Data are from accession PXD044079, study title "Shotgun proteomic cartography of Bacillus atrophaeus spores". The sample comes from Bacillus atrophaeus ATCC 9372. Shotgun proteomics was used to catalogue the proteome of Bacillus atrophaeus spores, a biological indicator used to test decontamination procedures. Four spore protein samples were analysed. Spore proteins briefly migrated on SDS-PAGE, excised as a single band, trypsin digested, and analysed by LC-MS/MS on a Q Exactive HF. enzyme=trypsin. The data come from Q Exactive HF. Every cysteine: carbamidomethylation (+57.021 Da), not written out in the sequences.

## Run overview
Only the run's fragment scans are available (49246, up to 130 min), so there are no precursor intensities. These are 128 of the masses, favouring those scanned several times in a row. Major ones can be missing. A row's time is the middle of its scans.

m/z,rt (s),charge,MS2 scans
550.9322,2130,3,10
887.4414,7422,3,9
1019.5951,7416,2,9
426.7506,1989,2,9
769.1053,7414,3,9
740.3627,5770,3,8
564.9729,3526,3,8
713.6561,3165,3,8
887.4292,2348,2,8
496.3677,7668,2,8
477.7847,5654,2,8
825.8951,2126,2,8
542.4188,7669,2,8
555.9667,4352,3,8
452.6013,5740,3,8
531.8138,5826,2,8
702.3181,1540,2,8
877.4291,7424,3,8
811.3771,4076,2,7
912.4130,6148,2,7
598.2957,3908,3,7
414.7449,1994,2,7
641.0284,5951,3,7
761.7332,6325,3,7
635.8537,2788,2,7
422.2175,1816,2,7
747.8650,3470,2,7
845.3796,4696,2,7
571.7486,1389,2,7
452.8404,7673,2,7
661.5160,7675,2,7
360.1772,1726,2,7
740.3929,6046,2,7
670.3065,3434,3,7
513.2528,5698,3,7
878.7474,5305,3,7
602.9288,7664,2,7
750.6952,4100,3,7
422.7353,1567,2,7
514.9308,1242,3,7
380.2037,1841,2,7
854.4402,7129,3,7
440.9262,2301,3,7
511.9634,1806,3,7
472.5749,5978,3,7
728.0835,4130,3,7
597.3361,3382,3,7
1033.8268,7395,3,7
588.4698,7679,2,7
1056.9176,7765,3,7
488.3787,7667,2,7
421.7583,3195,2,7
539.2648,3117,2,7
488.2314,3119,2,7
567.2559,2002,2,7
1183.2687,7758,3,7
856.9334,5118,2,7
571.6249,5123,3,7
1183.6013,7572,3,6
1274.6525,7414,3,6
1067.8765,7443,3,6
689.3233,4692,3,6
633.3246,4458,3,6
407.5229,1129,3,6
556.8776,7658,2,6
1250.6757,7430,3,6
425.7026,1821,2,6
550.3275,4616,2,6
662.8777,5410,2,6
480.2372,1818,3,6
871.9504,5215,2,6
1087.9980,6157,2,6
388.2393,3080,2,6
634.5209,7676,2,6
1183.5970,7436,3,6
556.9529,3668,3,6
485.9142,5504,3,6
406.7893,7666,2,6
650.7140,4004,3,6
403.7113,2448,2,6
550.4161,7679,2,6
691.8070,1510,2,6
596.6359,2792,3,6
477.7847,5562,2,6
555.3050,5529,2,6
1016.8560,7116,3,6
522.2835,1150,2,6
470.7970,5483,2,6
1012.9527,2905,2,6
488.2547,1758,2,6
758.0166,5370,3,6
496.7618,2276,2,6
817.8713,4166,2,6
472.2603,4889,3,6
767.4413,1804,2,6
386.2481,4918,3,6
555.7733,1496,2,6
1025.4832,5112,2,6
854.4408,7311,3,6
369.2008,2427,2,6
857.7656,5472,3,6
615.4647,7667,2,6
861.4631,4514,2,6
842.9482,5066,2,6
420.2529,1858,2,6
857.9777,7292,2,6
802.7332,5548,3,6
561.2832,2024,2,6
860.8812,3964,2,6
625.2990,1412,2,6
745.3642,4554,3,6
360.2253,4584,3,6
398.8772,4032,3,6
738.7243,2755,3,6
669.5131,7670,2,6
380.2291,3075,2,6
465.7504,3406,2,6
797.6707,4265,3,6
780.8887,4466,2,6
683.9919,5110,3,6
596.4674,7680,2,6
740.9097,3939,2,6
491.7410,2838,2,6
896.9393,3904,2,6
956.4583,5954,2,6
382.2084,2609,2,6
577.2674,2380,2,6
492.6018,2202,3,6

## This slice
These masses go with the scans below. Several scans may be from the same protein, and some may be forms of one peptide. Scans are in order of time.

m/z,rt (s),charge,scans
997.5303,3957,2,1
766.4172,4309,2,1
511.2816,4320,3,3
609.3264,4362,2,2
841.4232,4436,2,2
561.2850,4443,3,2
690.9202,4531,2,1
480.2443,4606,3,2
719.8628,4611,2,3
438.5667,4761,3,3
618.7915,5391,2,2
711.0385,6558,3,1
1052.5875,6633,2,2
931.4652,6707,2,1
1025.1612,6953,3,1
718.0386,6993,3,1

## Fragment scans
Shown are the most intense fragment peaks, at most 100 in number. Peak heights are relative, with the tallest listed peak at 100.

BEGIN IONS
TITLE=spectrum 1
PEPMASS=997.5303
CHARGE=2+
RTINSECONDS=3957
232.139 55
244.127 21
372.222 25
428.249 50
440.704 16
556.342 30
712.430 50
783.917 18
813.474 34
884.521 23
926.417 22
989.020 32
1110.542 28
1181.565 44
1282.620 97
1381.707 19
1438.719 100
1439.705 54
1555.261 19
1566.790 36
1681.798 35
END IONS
Assignment: ALKDKGVTAIAYETVSDGR
Conf.: 90%
Protein: Alanine dehydrogenase (BATR1942_13785, A0ABM5M0W5)
Matched peaks: 232.139 y(2) | 926.417 y(8) | 1110.542 y(10) | 1181.565 y(11) | 1282.620 y(12) | 1381.707 y(13) | 1438.719 y(14) | 1566.790 y(15) | 783.917 y(15) 2+ | 428.249 b(4) | 556.342 b(5) | 712.430 b(7) | 813.474 b(8) | 884.521 b(9) | 989.020 prec-NH3 2+ | 244.127 int(KD) | 372.222 int(KDK)

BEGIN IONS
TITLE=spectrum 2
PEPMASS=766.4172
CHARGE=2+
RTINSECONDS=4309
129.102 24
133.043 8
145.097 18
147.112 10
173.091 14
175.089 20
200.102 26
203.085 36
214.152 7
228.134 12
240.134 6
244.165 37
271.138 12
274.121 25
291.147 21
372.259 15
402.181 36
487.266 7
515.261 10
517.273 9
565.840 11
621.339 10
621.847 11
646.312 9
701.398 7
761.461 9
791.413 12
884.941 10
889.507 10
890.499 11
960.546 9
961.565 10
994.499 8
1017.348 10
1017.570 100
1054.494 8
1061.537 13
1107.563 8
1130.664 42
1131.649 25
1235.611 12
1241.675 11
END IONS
Assignment: MAAQIGAQFLEKPK
Conf.: 99%
Protein: Alanine dehydrogenase (BATR1942_13785, A0ABM5M0W5)
Matched peaks: 147.112 y(1) | 244.165 y(2) | 372.259 y(3) | 761.461 y(6) | 889.507 y(7) | 960.546 y(8) | 1017.570 y(9) | 1130.664 y(10) | 565.840 y(10) 2+ | 203.085 b(2) | 274.121 b(3) | 402.181 b(4) | 515.261 b(5) | 129.102 y(1)-H2O | 1241.675 y(11)-NH3 | 621.339 y(11)-NH3 2+ | 175.089 a(2) | 487.266 a(5) | 200.102 int(AQ) | 271.138 int(AAQ)

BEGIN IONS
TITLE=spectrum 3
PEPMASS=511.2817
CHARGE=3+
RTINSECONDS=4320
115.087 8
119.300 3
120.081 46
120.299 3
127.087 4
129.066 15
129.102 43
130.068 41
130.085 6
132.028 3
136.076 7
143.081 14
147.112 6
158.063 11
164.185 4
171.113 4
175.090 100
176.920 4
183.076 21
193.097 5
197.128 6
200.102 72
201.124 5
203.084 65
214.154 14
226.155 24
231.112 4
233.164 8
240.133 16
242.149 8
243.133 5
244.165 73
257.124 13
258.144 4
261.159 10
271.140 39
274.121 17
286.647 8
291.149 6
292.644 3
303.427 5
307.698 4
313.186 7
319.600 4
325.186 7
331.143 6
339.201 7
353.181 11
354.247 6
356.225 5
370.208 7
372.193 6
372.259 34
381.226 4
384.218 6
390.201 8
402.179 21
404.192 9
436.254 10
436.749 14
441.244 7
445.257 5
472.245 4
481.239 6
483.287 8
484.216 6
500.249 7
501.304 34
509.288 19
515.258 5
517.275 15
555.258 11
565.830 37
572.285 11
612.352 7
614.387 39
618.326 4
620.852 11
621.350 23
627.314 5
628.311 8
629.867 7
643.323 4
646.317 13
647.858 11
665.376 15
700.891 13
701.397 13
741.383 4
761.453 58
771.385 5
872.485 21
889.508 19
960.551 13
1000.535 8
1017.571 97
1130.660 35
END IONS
The same neutral mass as scan 2, in a different charge state and at about the same time. Shared peaks include that scan's y(2), y(3), y(6), y(7), y(8), y(9), y(10) and y(10) 2+.
Assignment: MAAQIGAQFLEKPK
Conf.: 99%
Protein: Alanine dehydrogenase (BATR1942_13785, A0ABM5M0W5)
Matched peaks: 147.112 y(1) | 244.165 y(2) | 372.259 y(3) | 501.304 y(4) | 614.387 y(5) | 307.698 y(5) 2+ | 761.453 y(6) | 381.226 y(6) 2+ | 889.508 y(7) | 445.257 y(7) 2+ | 960.551 y(8) | 1017.571 y(9) | 509.288 y(9) 2+ | 1130.660 y(10) | 565.830 y(10) 2+ | 629.867 y(11) 2+ | 665.376 y(12) 2+ | 700.891 y(13) 2+ | 203.084 b(2) | 274.121 b(3) | 402.179 b(4) | 515.258 b(5) | 572.285 b(6) | 643.323 b(7) | 771.385 b(8) | 129.102 y(1)-H2O | 130.085 y(1)-NH3 | 226.155 y(2)-H2O | 354.247 y(3)-H2O | 483.287 y(4)-H2O | 242.149 y(4)-H2O 2+ | 872.485 y(7)-NH3 | 436.254 y(7)-H2O 2+ | 436.749 y(7)-NH3 2+ | 1000.535 y(9)-NH3 | 620.852 y(11)-H2O 2+ | 621.350 y(11)-NH3 2+ | 555.258 b(6)-NH3 | 175.090 a(2) | 115.087 int(AA-CO) | 129.066 int(GA) | 143.081 int(AA) | 171.113 int(IG) | 200.102 int(AQ) | 233.164 int(FL-CO) | 240.133 int(EK-H2O) | 243.133 int(LE) | 257.124 int(GAQ) | 258.144 int(EK) | 261.159 int(FL) | 271.140 int(AAQ) | 313.186 int(AQI) | 370.208 int(AQIG) | 372.193 int(FLE-H2O) | 390.201 int(FLE) | 404.192 int(GAQF) | 120.081 F immonium | 701.397 y(13) 2+ isotope

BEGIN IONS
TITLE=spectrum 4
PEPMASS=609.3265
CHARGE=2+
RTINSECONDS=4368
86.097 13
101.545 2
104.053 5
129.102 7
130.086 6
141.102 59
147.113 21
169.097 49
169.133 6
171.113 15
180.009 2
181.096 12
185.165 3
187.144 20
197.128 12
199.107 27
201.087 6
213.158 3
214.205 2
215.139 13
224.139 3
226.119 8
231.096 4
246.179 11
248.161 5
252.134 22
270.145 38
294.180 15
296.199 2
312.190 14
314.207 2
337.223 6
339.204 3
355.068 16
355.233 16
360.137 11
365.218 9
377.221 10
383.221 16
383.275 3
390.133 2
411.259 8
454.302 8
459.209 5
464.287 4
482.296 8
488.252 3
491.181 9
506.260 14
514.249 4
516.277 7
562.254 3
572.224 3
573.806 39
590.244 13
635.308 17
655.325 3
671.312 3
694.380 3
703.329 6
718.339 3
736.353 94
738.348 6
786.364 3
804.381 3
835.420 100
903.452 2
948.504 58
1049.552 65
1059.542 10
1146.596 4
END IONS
Assignment: APTLVTEEMVK
Conf.: 99%
Protein: Alanine dehydrogenase (BATR1942_13785, A0ABM5M0W5)
Matched peaks: 147.113 y(1) | 246.179 y(2) | 377.221 y(3) | 506.260 y(4) | 635.308 y(5) | 736.353 y(6) | 835.420 y(7) | 948.504 y(8) | 1049.552 y(9) | 1146.596 y(10) | 573.806 y(10) 2+ | 169.097 b(2) | 270.145 b(3) | 482.296 b(5) | 129.102 y(1)-H2O | 130.086 y(1)-NH3 | 488.252 y(4)-H2O | 718.339 y(6)-H2O | 516.277 y(9)-H2O 2+ | 252.134 b(3)-H2O | 365.218 b(4)-H2O | 464.287 b(5)-H2O | 694.380 b(7)-H2O | 141.102 a(2) | 454.302 a(5) | 171.113 int(PT-CO) | 181.096 int(PT-H2O) | 185.165 int(LV-CO) | 187.144 int(TL-CO) | 197.128 int(TL-H2O) | 199.107 int(PT) | 213.158 int(LV) | 215.139 int(TL) | 231.096 int(TE) | 294.180 int(PTL-H2O) | 296.199 int(TLV-H2O) | 312.190 int(PTL) | 314.207 int(TLV) | 360.137 int(TEE) | 390.133 int(EEM) | 411.259 int(PTLV) | 459.209 int(VTEE) | 491.181 int(TEEM) | 86.097 L/I immonium | 104.053 M immonium

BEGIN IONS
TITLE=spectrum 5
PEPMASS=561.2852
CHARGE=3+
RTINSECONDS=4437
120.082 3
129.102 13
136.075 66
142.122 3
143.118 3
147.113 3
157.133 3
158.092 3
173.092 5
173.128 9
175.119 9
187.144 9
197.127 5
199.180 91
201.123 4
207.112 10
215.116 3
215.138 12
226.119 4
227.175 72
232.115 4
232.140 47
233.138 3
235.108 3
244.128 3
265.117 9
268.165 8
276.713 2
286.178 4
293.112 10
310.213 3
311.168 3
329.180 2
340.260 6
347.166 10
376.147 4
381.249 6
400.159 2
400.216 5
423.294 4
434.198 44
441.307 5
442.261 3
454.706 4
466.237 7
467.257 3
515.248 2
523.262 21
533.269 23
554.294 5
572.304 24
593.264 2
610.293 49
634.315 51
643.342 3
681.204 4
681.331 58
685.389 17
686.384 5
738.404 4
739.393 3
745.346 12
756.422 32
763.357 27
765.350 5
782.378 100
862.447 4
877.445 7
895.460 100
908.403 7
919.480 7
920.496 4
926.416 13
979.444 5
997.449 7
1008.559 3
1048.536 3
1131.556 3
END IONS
Relative to scan 1, the neutral mass is about 312.21 Da lighter. The peaks in common include that scan's y(2) and y(8). Shifted by that mass: that scan's b(5) to 244.128 (b(2) here), b(7) to 400.216 (b(4) here), b(9) to 572.304 (b(6) here).
Assignment: DKGVTAIAYETVSDGR
Conf.: 99%
Protein: Alanine dehydrogenase (BATR1942_13785, A0ABM5M0W5)
Matched peaks: 175.119 y(1) | 232.140 y(2) | 347.166 y(3) | 434.198 y(4) | 533.269 y(5) | 634.315 y(6) | 763.357 y(7) | 926.416 y(8) | 997.449 y(9) | 244.128 b(2) | 400.216 b(4) | 572.304 b(6) | 685.389 b(7) | 756.422 b(8) | 919.480 b(9) | 1048.536 b(10) | 158.092 y(1)-NH3 | 215.116 y(2)-NH3 | 515.248 y(5)-H2O | 745.346 y(7)-H2O | 908.403 y(8)-H2O | 454.706 y(8)-H2O 2+ | 979.444 y(9)-H2O | 226.119 b(2)-H2O | 554.294 b(6)-H2O | 738.404 b(8)-H2O | 739.393 b(8)-NH3 | 1131.556 b(11)-H2O | 268.165 int(TAI-H2O) | 286.178 int(TAI) | 329.180 int(GVTA) | 136.075 Y immonium
Likely also present: LIITASGGSFR (2+, m/z 561.32): 227.175 b(2) | 340.260 b(3) | 441.307 b(4) | 466.237 y(4) | 523.262 y(5) | 610.293 y(6) | 681.331 y(7) | 782.378 y(8) | 895.460 y(9)

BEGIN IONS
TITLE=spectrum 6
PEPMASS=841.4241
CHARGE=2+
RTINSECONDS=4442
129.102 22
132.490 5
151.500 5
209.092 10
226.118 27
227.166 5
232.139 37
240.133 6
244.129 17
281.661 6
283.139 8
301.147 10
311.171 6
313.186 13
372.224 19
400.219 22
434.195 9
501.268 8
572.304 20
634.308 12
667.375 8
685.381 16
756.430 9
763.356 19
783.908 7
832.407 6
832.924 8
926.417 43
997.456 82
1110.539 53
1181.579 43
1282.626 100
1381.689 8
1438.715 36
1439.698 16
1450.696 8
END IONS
Same neutral mass as scan 5, at another charge and at about the same time. Recurring here: that scan's b(7), b(8), y(2), y(4), y(6), y(7), y(8) and y(9).
Assignment: DKGVTAIAYETVSDGR
Conf.: 99%
Protein: Alanine dehydrogenase (BATR1942_13785, A0ABM5M0W5)
Matched peaks: 232.139 y(2) | 434.195 y(4) | 634.308 y(6) | 763.356 y(7) | 926.417 y(8) | 997.456 y(9) | 1110.539 y(10) | 1181.579 y(11) | 1282.626 y(12) | 1381.689 y(13) | 1438.715 y(14) | 783.908 y(15) 2+ | 244.129 b(2) | 301.147 b(3) | 400.219 b(4) | 501.268 b(5) | 572.304 b(6) | 685.381 b(7) | 756.430 b(8) | 1450.696 b(14) | 226.118 b(2)-H2O | 283.139 b(3)-H2O | 667.375 b(7)-H2O | 372.224 a(4) | 832.407 prec-H2O 2+

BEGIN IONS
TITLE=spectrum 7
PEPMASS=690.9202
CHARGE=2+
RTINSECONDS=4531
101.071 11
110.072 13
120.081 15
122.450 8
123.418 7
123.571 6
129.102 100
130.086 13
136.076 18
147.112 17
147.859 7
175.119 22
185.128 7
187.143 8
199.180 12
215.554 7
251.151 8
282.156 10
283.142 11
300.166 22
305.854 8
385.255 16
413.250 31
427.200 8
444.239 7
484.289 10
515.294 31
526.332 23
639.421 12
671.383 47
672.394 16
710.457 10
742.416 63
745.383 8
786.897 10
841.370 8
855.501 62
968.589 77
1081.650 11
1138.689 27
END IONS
Assignment: GGKGILLAGVPGVSR
Conf.: 99%
Protein: Alanine dehydrogenase (BATR1942_13785, A0ABM5M0W5)
Matched peaks: 175.119 y(1) | 515.294 y(5) | 671.383 y(7) | 742.416 y(8) | 855.501 y(9) | 968.589 y(10) | 1138.689 y(12) | 300.166 b(4) | 413.250 b(5) | 526.332 b(6) | 639.421 b(7) | 710.457 b(8) | 282.156 b(4)-H2O | 283.142 b(4)-NH3 | 385.255 a(5) | 185.128 int(LA)

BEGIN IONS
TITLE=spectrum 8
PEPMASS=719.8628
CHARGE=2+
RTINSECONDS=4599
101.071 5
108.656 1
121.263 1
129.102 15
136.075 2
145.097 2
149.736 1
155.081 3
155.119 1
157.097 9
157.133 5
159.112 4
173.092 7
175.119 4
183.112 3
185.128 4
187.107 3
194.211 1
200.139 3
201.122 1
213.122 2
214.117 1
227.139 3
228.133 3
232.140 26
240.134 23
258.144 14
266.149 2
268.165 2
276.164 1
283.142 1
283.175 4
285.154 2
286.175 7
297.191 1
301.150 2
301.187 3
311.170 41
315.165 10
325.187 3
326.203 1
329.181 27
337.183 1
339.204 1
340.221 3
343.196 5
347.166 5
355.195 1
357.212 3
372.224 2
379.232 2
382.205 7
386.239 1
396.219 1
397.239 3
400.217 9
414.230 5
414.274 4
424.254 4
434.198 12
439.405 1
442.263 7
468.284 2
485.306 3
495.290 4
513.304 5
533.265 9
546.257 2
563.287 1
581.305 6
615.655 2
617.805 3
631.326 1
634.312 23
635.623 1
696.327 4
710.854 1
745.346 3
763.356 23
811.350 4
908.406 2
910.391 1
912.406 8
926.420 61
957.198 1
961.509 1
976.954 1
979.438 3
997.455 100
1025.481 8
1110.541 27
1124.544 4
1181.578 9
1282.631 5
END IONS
Compared with scan 6, the neutral mass is about 243.12 Da lighter. The peaks in common include that scan's y(4), y(6), y(7), y(8), y(9), y(10), y(11) and y(12). Moved by the same mass: scan 6's b(4) to 157.097 (b(2) here), b(5) to 258.144 (b(3) here), b(6) to 329.181 (b(4) here), b(7) to 442.263 (b(5) here), b(8) to 513.304 (b(6) here).
Assignment: GVTAIAYETVSDGR
Conf.: 99%
Protein: Alanine dehydrogenase (BATR1942_13785, A0ABM5M0W5)
Matched peaks: 175.119 y(1) | 232.140 y(2) | 347.166 y(3) | 434.198 y(4) | 533.265 y(5) | 634.312 y(6) | 763.356 y(7) | 926.420 y(8) | 997.455 y(9) | 1110.541 y(10) | 1181.578 y(11) | 1282.631 y(12) | 157.097 b(2) | 258.144 b(3) | 329.181 b(4) | 442.263 b(5) | 513.304 b(6) | 745.346 y(7)-H2O | 908.406 y(8)-H2O | 979.438 y(9)-H2O | 240.134 b(3)-H2O | 311.170 b(4)-H2O | 424.254 b(5)-H2O | 495.290 b(6)-H2O | 129.102 a(2) | 301.187 a(4) | 485.306 a(6) | 710.854 prec-H2O 2+ | 145.097 int(TA-CO) | 155.081 int(TA-H2O) | 157.133 int(AI-CO) | 159.112 int(VS-CO) | 173.092 int(TA) | 183.112 int(VT-H2O) | 185.128 int(AI) | 187.107 int(VS) | 201.122 int(VT) | 268.165 int(TAI-H2O) | 286.175 int(TAI) | 357.212 int(TAIA) | 136.075 Y immonium

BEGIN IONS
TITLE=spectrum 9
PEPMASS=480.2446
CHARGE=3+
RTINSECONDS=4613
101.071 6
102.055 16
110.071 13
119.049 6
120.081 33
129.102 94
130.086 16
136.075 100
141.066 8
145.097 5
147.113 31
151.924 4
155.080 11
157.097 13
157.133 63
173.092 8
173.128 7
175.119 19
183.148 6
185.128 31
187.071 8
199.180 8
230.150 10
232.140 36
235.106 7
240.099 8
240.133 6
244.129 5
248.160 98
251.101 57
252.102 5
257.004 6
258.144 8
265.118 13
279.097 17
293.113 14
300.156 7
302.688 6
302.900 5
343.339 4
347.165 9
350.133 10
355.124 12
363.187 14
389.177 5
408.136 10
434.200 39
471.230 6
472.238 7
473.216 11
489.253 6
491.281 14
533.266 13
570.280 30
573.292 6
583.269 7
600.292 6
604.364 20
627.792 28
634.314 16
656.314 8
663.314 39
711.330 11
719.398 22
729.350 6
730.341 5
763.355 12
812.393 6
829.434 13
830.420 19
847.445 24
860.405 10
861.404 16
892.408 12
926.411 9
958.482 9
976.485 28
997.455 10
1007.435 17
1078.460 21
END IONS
The same neutral mass as scan 8, at another charge and at about the same time. The peaks in common include that scan's y(2), y(3), y(4), y(5), y(6), y(7), y(8) and y(9).
Assignment: GVTAIAYETVSDGR
Conf.: 99%
Protein: Alanine dehydrogenase (BATR1942_13785, A0ABM5M0W5)
Matched peaks: 175.119 y(1) | 232.140 y(2) | 347.165 y(3) | 434.200 y(4) | 533.266 y(5) | 634.314 y(6) | 763.355 y(7) | 926.411 y(8) | 997.455 y(9) | 157.097 b(2) | 258.144 b(3) | 240.133 b(3)-H2O | 129.102 a(2) | 230.150 a(3) | 102.055 E immonium | 136.075 Y immonium

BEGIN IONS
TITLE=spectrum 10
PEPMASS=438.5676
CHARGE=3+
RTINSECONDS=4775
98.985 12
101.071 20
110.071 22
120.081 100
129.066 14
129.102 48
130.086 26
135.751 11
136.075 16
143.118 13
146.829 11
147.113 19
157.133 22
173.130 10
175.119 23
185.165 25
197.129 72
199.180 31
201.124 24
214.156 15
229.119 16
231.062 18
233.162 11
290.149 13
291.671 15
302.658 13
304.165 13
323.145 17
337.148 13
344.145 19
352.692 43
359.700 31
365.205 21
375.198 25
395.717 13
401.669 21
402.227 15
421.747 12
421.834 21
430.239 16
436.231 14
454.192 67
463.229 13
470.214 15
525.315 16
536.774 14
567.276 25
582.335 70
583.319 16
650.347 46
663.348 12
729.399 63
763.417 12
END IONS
Assignment: QLDDIFGHQIK
Conf.: 99%
Protein: Alanine dehydrogenase (BATR1942_13785, A0ABM5M0W5)
Matched peaks: 147.113 y(1) | 525.315 y(4) | 582.335 y(5) | 291.671 y(5) 2+ | 729.399 y(6) | 365.205 y(6) 2+ | 421.747 y(7) 2+ | 536.774 y(9) 2+ | 129.102 y(1)-H2O | 130.086 y(1)-NH3 | 454.192 b(4)-H2O | 567.276 b(5)-H2O | 101.071 a(1) | 214.156 a(2) | 323.145 int(GHQ) | 344.145 int(LDD) | 436.231 int(GHQI) | 470.214 int(FGHQ) | 110.071 H immonium | 120.081 F immonium

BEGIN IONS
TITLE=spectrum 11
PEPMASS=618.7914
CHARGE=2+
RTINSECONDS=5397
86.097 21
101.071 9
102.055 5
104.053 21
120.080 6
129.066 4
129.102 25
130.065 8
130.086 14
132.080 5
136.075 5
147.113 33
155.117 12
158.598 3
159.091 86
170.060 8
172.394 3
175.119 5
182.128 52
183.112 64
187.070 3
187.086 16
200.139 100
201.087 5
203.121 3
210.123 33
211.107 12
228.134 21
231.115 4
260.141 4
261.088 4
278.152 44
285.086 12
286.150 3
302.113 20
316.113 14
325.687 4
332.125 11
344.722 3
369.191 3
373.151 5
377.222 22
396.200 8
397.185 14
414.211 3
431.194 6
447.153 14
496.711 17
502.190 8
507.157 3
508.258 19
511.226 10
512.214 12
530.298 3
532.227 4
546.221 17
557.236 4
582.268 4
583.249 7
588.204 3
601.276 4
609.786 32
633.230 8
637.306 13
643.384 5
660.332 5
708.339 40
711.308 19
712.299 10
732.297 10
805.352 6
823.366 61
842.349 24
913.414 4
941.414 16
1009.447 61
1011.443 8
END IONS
Assignment: QVWDAEMVMK
Conf.: 99%
Protein: Alanine dehydrogenase (BATR1942_13785, A0ABM5M0W5)
Matched peaks: 147.113 y(1) | 278.152 y(2) | 377.222 y(3) | 508.258 y(4) | 637.306 y(5) | 708.339 y(6) | 823.366 y(7) | 1009.447 y(8) | 228.134 b(2) | 414.211 b(3) | 129.102 y(1)-H2O | 130.086 y(1)-NH3 | 260.141 y(2)-H2O | 805.352 y(7)-H2O | 496.711 y(8)-NH3 2+ | 210.123 b(2)-H2O | 211.107 b(2)-NH3 | 396.200 b(3)-H2O | 397.185 b(3)-NH3 | 511.226 b(4)-H2O | 512.214 b(4)-NH3 | 582.268 b(5)-H2O | 583.249 b(5)-NH3 | 711.308 b(6)-H2O | 712.299 b(6)-NH3 | 842.349 b(7)-H2O | 941.414 b(8)-H2O | 101.071 a(1) | 200.139 a(2) | 609.786 prec-H2O 2+ | 187.070 int(DA) | 201.087 int(AE) | 203.121 int(MV-CO) | 231.115 int(MV) | 261.088 int(EM) | 302.113 int(WD) | 316.113 int(DAE) | 332.125 int(AEM) | 373.151 int(WDA) | 431.194 int(AEMV) | 447.153 int(DAEM) | 502.190 int(WDAE) | 102.055 E immonium | 104.053 M immonium | 159.091 W immonium

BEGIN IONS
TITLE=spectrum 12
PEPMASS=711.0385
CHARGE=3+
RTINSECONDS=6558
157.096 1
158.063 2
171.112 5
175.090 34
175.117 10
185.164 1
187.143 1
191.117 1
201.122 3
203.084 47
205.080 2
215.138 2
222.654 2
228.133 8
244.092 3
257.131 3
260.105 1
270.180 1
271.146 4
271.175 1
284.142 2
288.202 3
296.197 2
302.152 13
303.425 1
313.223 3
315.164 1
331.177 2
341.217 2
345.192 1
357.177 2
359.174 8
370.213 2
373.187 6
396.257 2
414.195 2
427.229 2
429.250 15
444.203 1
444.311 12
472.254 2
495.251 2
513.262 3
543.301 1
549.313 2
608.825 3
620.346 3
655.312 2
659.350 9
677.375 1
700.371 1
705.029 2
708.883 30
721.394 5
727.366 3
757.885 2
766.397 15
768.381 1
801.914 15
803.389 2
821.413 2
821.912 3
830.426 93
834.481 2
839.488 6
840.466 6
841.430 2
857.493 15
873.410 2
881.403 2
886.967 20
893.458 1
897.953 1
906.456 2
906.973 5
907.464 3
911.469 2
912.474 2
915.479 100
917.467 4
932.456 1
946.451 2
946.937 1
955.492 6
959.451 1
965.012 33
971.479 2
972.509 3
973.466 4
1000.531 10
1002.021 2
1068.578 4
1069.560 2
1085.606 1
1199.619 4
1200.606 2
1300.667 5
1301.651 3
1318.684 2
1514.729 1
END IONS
Assignment: MAVGLGADVTMIDLNADRLR
Conf.: 99%
Protein: Alanine dehydrogenase (BATR1942_13785, A0ABM5M0W5)
Matched peaks: 175.117 y(1) | 288.202 y(2) | 222.654 y(3) 2+ | 857.493 y(7) | 429.250 y(7) 2+ | 1085.606 y(9) | 543.301 y(9) 2+ | 608.825 y(10) 2+ | 659.350 y(11) 2+ | 708.883 y(12) 2+ | 766.397 y(13) 2+ | 801.914 y(14) 2+ | 830.426 y(15) 2+ | 886.967 y(16) 2+ | 965.012 y(18) 2+ | 1000.531 y(19) 2+ | 203.084 b(2) | 302.152 b(3) | 359.174 b(4) | 472.254 b(5) | 271.175 y(2)-NH3 | 839.488 y(7)-H2O | 840.466 y(7)-NH3 | 955.492 y(8)-NH3 | 1068.578 y(9)-NH3 | 1199.619 y(10)-NH3 | 1300.667 y(11)-NH3 | 700.371 y(12)-NH3 2+ | 757.885 y(13)-NH3 2+ | 821.413 y(15)-H2O 2+ | 821.912 y(15)-NH3 2+ | 906.973 y(17)-NH3 2+ | 284.142 b(3)-H2O | 175.090 a(2) | 331.177 a(4) | 705.029 prec-H2O 3+ | 157.096 int(VG) | 171.112 int(AV) | 201.122 int(VT) | 228.133 int(LN) | 244.092 int(GAD) | 270.180 int(VGL) | 341.217 int(AVGL) | 357.177 int(LGAD) | 414.195 int(DLNA)

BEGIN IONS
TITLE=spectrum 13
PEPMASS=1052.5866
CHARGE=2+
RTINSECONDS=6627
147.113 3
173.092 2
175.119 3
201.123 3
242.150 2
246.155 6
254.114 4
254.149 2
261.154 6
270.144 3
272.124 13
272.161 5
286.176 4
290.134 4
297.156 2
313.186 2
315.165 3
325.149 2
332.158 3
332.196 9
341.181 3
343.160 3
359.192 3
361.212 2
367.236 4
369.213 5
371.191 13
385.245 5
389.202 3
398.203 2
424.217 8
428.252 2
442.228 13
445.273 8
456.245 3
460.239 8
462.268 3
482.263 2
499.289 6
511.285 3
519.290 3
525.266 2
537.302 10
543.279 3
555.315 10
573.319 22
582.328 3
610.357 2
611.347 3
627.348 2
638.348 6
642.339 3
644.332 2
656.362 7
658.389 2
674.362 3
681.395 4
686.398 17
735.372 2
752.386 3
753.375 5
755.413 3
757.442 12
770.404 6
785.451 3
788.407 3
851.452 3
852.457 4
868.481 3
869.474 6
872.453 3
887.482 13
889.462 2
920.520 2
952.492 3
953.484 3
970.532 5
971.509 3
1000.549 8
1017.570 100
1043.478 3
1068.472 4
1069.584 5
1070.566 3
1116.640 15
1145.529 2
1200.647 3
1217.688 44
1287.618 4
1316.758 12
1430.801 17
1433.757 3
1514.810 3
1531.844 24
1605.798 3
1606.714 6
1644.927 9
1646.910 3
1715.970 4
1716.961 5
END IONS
Assignment: TSTVALTNVTVPYALQIANK
Conf.: 99%
Protein: Alanine dehydrogenase (BATR1942_13785, A0ABM5M0W5)
Matched peaks: 147.113 y(1) | 261.154 y(2) | 332.196 y(3) | 445.273 y(4) | 757.442 y(7) | 920.520 y(8) | 1017.570 y(9) | 1116.640 y(10) | 1217.688 y(11) | 1316.758 y(12) | 1430.801 y(13) | 1644.927 y(15) | 1715.970 y(16) | 290.134 b(3) | 389.202 b(4) | 460.239 b(5) | 573.319 b(6) | 674.362 b(7) | 788.407 b(8) | 887.482 b(9) | 1531.844 b(15) | 315.165 y(3)-NH3 | 428.252 y(4)-NH3 | 1000.549 y(9)-NH3 | 1200.647 y(11)-NH3 | 272.124 b(3)-H2O | 371.191 b(4)-H2O | 442.228 b(5)-H2O | 555.315 b(6)-H2O | 656.362 b(7)-H2O | 770.404 b(8)-H2O | 869.474 b(9)-H2O | 970.532 b(10)-H2O | 971.509 b(10)-NH3 | 1069.584 b(11)-H2O | 1070.566 b(11)-NH3 | 1514.810 b(15)-NH3 | 201.123 int(TV) | 242.150 int(LQ) | 254.149 int(TVA-H2O) | 272.161 int(TVA) | 286.176 int(ALT) | 313.186 int(ALQ) | 332.158 int(PYA) | 359.192 int(STVA) | 385.245 int(TVAL) | 1716.961 y(16) isotope

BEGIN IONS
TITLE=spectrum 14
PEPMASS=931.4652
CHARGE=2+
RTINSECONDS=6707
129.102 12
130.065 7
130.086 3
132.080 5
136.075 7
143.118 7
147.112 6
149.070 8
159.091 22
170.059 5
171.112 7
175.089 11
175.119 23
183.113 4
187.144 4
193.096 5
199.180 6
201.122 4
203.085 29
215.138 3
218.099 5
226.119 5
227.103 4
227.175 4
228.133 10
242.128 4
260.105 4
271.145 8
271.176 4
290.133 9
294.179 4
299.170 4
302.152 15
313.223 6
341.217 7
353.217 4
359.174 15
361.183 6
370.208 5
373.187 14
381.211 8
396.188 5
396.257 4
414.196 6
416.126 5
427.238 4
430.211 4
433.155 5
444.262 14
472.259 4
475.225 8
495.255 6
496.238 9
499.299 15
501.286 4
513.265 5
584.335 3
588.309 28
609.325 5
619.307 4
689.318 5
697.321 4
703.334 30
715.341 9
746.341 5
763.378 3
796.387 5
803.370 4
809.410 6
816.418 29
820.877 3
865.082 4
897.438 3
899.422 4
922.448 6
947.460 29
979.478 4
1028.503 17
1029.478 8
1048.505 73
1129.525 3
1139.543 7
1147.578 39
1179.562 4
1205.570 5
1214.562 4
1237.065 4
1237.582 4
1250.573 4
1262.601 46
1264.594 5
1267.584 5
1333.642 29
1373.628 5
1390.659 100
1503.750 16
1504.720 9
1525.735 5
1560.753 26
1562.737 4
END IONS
Compared with scan 12, the neutral mass is about 269.18 Da lighter. The peaks in common include scan 12's b(2), b(3), b(4), b(5) and y(1). Shifted by that mass: scan 12's y(7) to 588.309 (y(5) here), y(9) to 816.418 (y(7) here).
Assignment: MAVGLGADVTMIDLNADR
Conf.: 99%
Protein: Alanine dehydrogenase (BATR1942_13785, A0ABM5M0W5)
Matched peaks: 175.119 y(1) | 361.183 y(3) | 475.225 y(4) | 588.309 y(5) | 703.334 y(6) | 816.418 y(7) | 947.460 y(8) | 1048.505 y(9) | 1147.578 y(10) | 1262.601 y(11) | 1333.642 y(12) | 1390.659 y(13) | 1503.750 y(14) | 1560.753 y(15) | 203.085 b(2) | 302.152 b(3) | 359.174 b(4) | 472.259 b(5) | 715.341 b(8) | 1373.628 y(13)-NH3 | 175.089 a(2) | 444.262 a(5) | 922.448 prec-H2O 2+ | 143.118 int(AV-CO) | 171.112 int(AV) | 183.113 int(VT-H2O) | 201.122 int(VT) | 228.133 int(LN) | 299.170 int(LNA) | 341.217 int(AVGL) | 414.196 int(DLNA)

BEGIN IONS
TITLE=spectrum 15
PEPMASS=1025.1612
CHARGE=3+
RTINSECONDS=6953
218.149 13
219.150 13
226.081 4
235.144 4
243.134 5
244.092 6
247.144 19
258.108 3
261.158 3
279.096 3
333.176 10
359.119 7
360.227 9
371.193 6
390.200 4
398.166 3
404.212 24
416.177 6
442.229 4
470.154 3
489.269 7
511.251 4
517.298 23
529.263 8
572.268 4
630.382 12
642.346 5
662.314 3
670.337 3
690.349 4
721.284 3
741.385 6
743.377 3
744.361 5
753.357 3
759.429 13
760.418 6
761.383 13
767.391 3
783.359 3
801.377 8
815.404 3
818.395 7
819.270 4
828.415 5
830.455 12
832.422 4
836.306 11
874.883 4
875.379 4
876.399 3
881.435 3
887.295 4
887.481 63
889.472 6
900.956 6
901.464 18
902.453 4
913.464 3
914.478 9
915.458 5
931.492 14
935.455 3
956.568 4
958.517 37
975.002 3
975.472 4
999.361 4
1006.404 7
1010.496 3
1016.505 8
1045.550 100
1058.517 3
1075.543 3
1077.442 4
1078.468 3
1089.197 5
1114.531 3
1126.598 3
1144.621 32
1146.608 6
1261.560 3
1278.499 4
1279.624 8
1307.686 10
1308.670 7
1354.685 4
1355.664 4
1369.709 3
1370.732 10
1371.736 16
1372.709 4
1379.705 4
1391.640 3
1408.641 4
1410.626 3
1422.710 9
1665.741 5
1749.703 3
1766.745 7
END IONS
Assignment: VFIESNAGLGSGFENEDYVSAGAEIIADAK
Conf.: 99%
Protein: Alanine dehydrogenase (BATR1942_13785, A0ABM5M0W5)
Matched peaks: 218.149 y(2) | 333.176 y(3) | 404.212 y(4) | 517.298 y(5) | 630.382 y(6) | 759.429 y(7) | 830.455 y(8) | 887.481 y(9) | 958.517 y(10) | 1045.550 y(11) | 1144.621 y(12) | 1307.686 y(13) | 1422.710 y(14) | 247.144 b(2) | 360.227 b(3) | 489.269 b(4) | 690.349 b(6) | 761.383 b(7) | 818.395 b(8) | 931.492 b(9) | 1075.543 b(11) | 1279.624 b(13) | 1126.598 y(12)-H2O | 743.377 b(7)-H2O | 744.361 b(7)-NH3 | 801.377 b(8)-NH3 | 913.464 b(9)-H2O | 1058.517 b(11)-NH3 | 1391.640 b(14)-NH3 | 219.150 a(2) | 226.081 int(EN-H2O) | 243.134 int(IE) | 244.092 int(EN) | 258.108 int(GAE) | 261.158 int(FI) | 279.096 int(DY) | 359.119 int(NED) | 371.193 int(GAEI) | 390.200 int(FIE)

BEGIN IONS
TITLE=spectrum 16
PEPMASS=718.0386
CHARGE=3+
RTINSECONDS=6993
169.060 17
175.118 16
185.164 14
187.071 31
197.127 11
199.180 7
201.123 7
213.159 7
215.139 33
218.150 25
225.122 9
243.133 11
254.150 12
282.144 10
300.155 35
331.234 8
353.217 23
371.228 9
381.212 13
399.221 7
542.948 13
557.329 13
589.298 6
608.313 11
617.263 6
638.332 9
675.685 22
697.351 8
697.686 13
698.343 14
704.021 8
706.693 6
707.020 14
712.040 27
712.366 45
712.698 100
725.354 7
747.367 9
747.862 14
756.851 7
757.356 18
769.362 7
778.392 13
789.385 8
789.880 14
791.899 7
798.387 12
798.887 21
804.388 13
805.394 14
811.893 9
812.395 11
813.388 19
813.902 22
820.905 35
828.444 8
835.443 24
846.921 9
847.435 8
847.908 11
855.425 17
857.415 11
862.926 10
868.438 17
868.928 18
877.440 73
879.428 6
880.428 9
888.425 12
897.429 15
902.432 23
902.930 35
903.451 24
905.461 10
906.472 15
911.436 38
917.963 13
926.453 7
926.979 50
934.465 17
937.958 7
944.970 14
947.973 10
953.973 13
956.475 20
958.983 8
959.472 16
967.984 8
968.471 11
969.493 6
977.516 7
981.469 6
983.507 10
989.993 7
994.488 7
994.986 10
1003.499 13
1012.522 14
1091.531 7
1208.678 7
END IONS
Assignment: unassigned

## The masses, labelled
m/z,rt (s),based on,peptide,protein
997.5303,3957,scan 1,ALKDKGVTAIAYETVSDGR,Alanine dehydrogenase (A0ABM5M0W5)
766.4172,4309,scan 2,MAAQIGAQFLEKPK,Alanine dehydrogenase (A0ABM5M0W5)
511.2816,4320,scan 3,MAAQIGAQFLEKPK,Alanine dehydrogenase (A0ABM5M0W5)
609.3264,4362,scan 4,APTLVTEEMVK,Alanine dehydrogenase (A0ABM5M0W5)
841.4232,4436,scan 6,DKGVTAIAYETVSDGR,Alanine dehydrogenase (A0ABM5M0W5)
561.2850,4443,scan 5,DKGVTAIAYETVSDGR,Alanine dehydrogenase (A0ABM5M0W5)
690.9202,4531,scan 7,GGKGILLAGVPGVSR,Alanine dehydrogenase (A0ABM5M0W5)
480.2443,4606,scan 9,GVTAIAYETVSDGR,Alanine dehydrogenase (A0ABM5M0W5)
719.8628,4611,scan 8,GVTAIAYETVSDGR,Alanine dehydrogenase (A0ABM5M0W5)
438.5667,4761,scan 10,QLDDIFGHQIK,Alanine dehydrogenase (A0ABM5M0W5)
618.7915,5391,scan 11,QVWDAEMVMK,Alanine dehydrogenase (A0ABM5M0W5)
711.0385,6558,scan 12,MAVGLGADVTMIDLNADRLR,Alanine dehydrogenase (A0ABM5M0W5)
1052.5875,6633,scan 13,TSTVALTNVTVPYALQIANK,Alanine dehydrogenase (A0ABM5M0W5)
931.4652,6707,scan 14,MAVGLGADVTMIDLNADR,Alanine dehydrogenase (A0ABM5M0W5)
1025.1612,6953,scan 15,VFIESNAGLGSGFENEDYVSAGAEIIADAK,Alanine dehydrogenase (A0ABM5M0W5)
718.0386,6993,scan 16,not assigned,-

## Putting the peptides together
- Scans 1, 2, 3, 4, 5, 6, 7, 8, 9, 10, 11, 12, 13, 14 and 15: 12 peptides of Alanine dehydrogenase (BATR1942_13785, A0ABM5M0W5). These scans cover residues 33-72, 105-123, 138-166, 184-214, 244-254 and 307-326 of its 378 residues.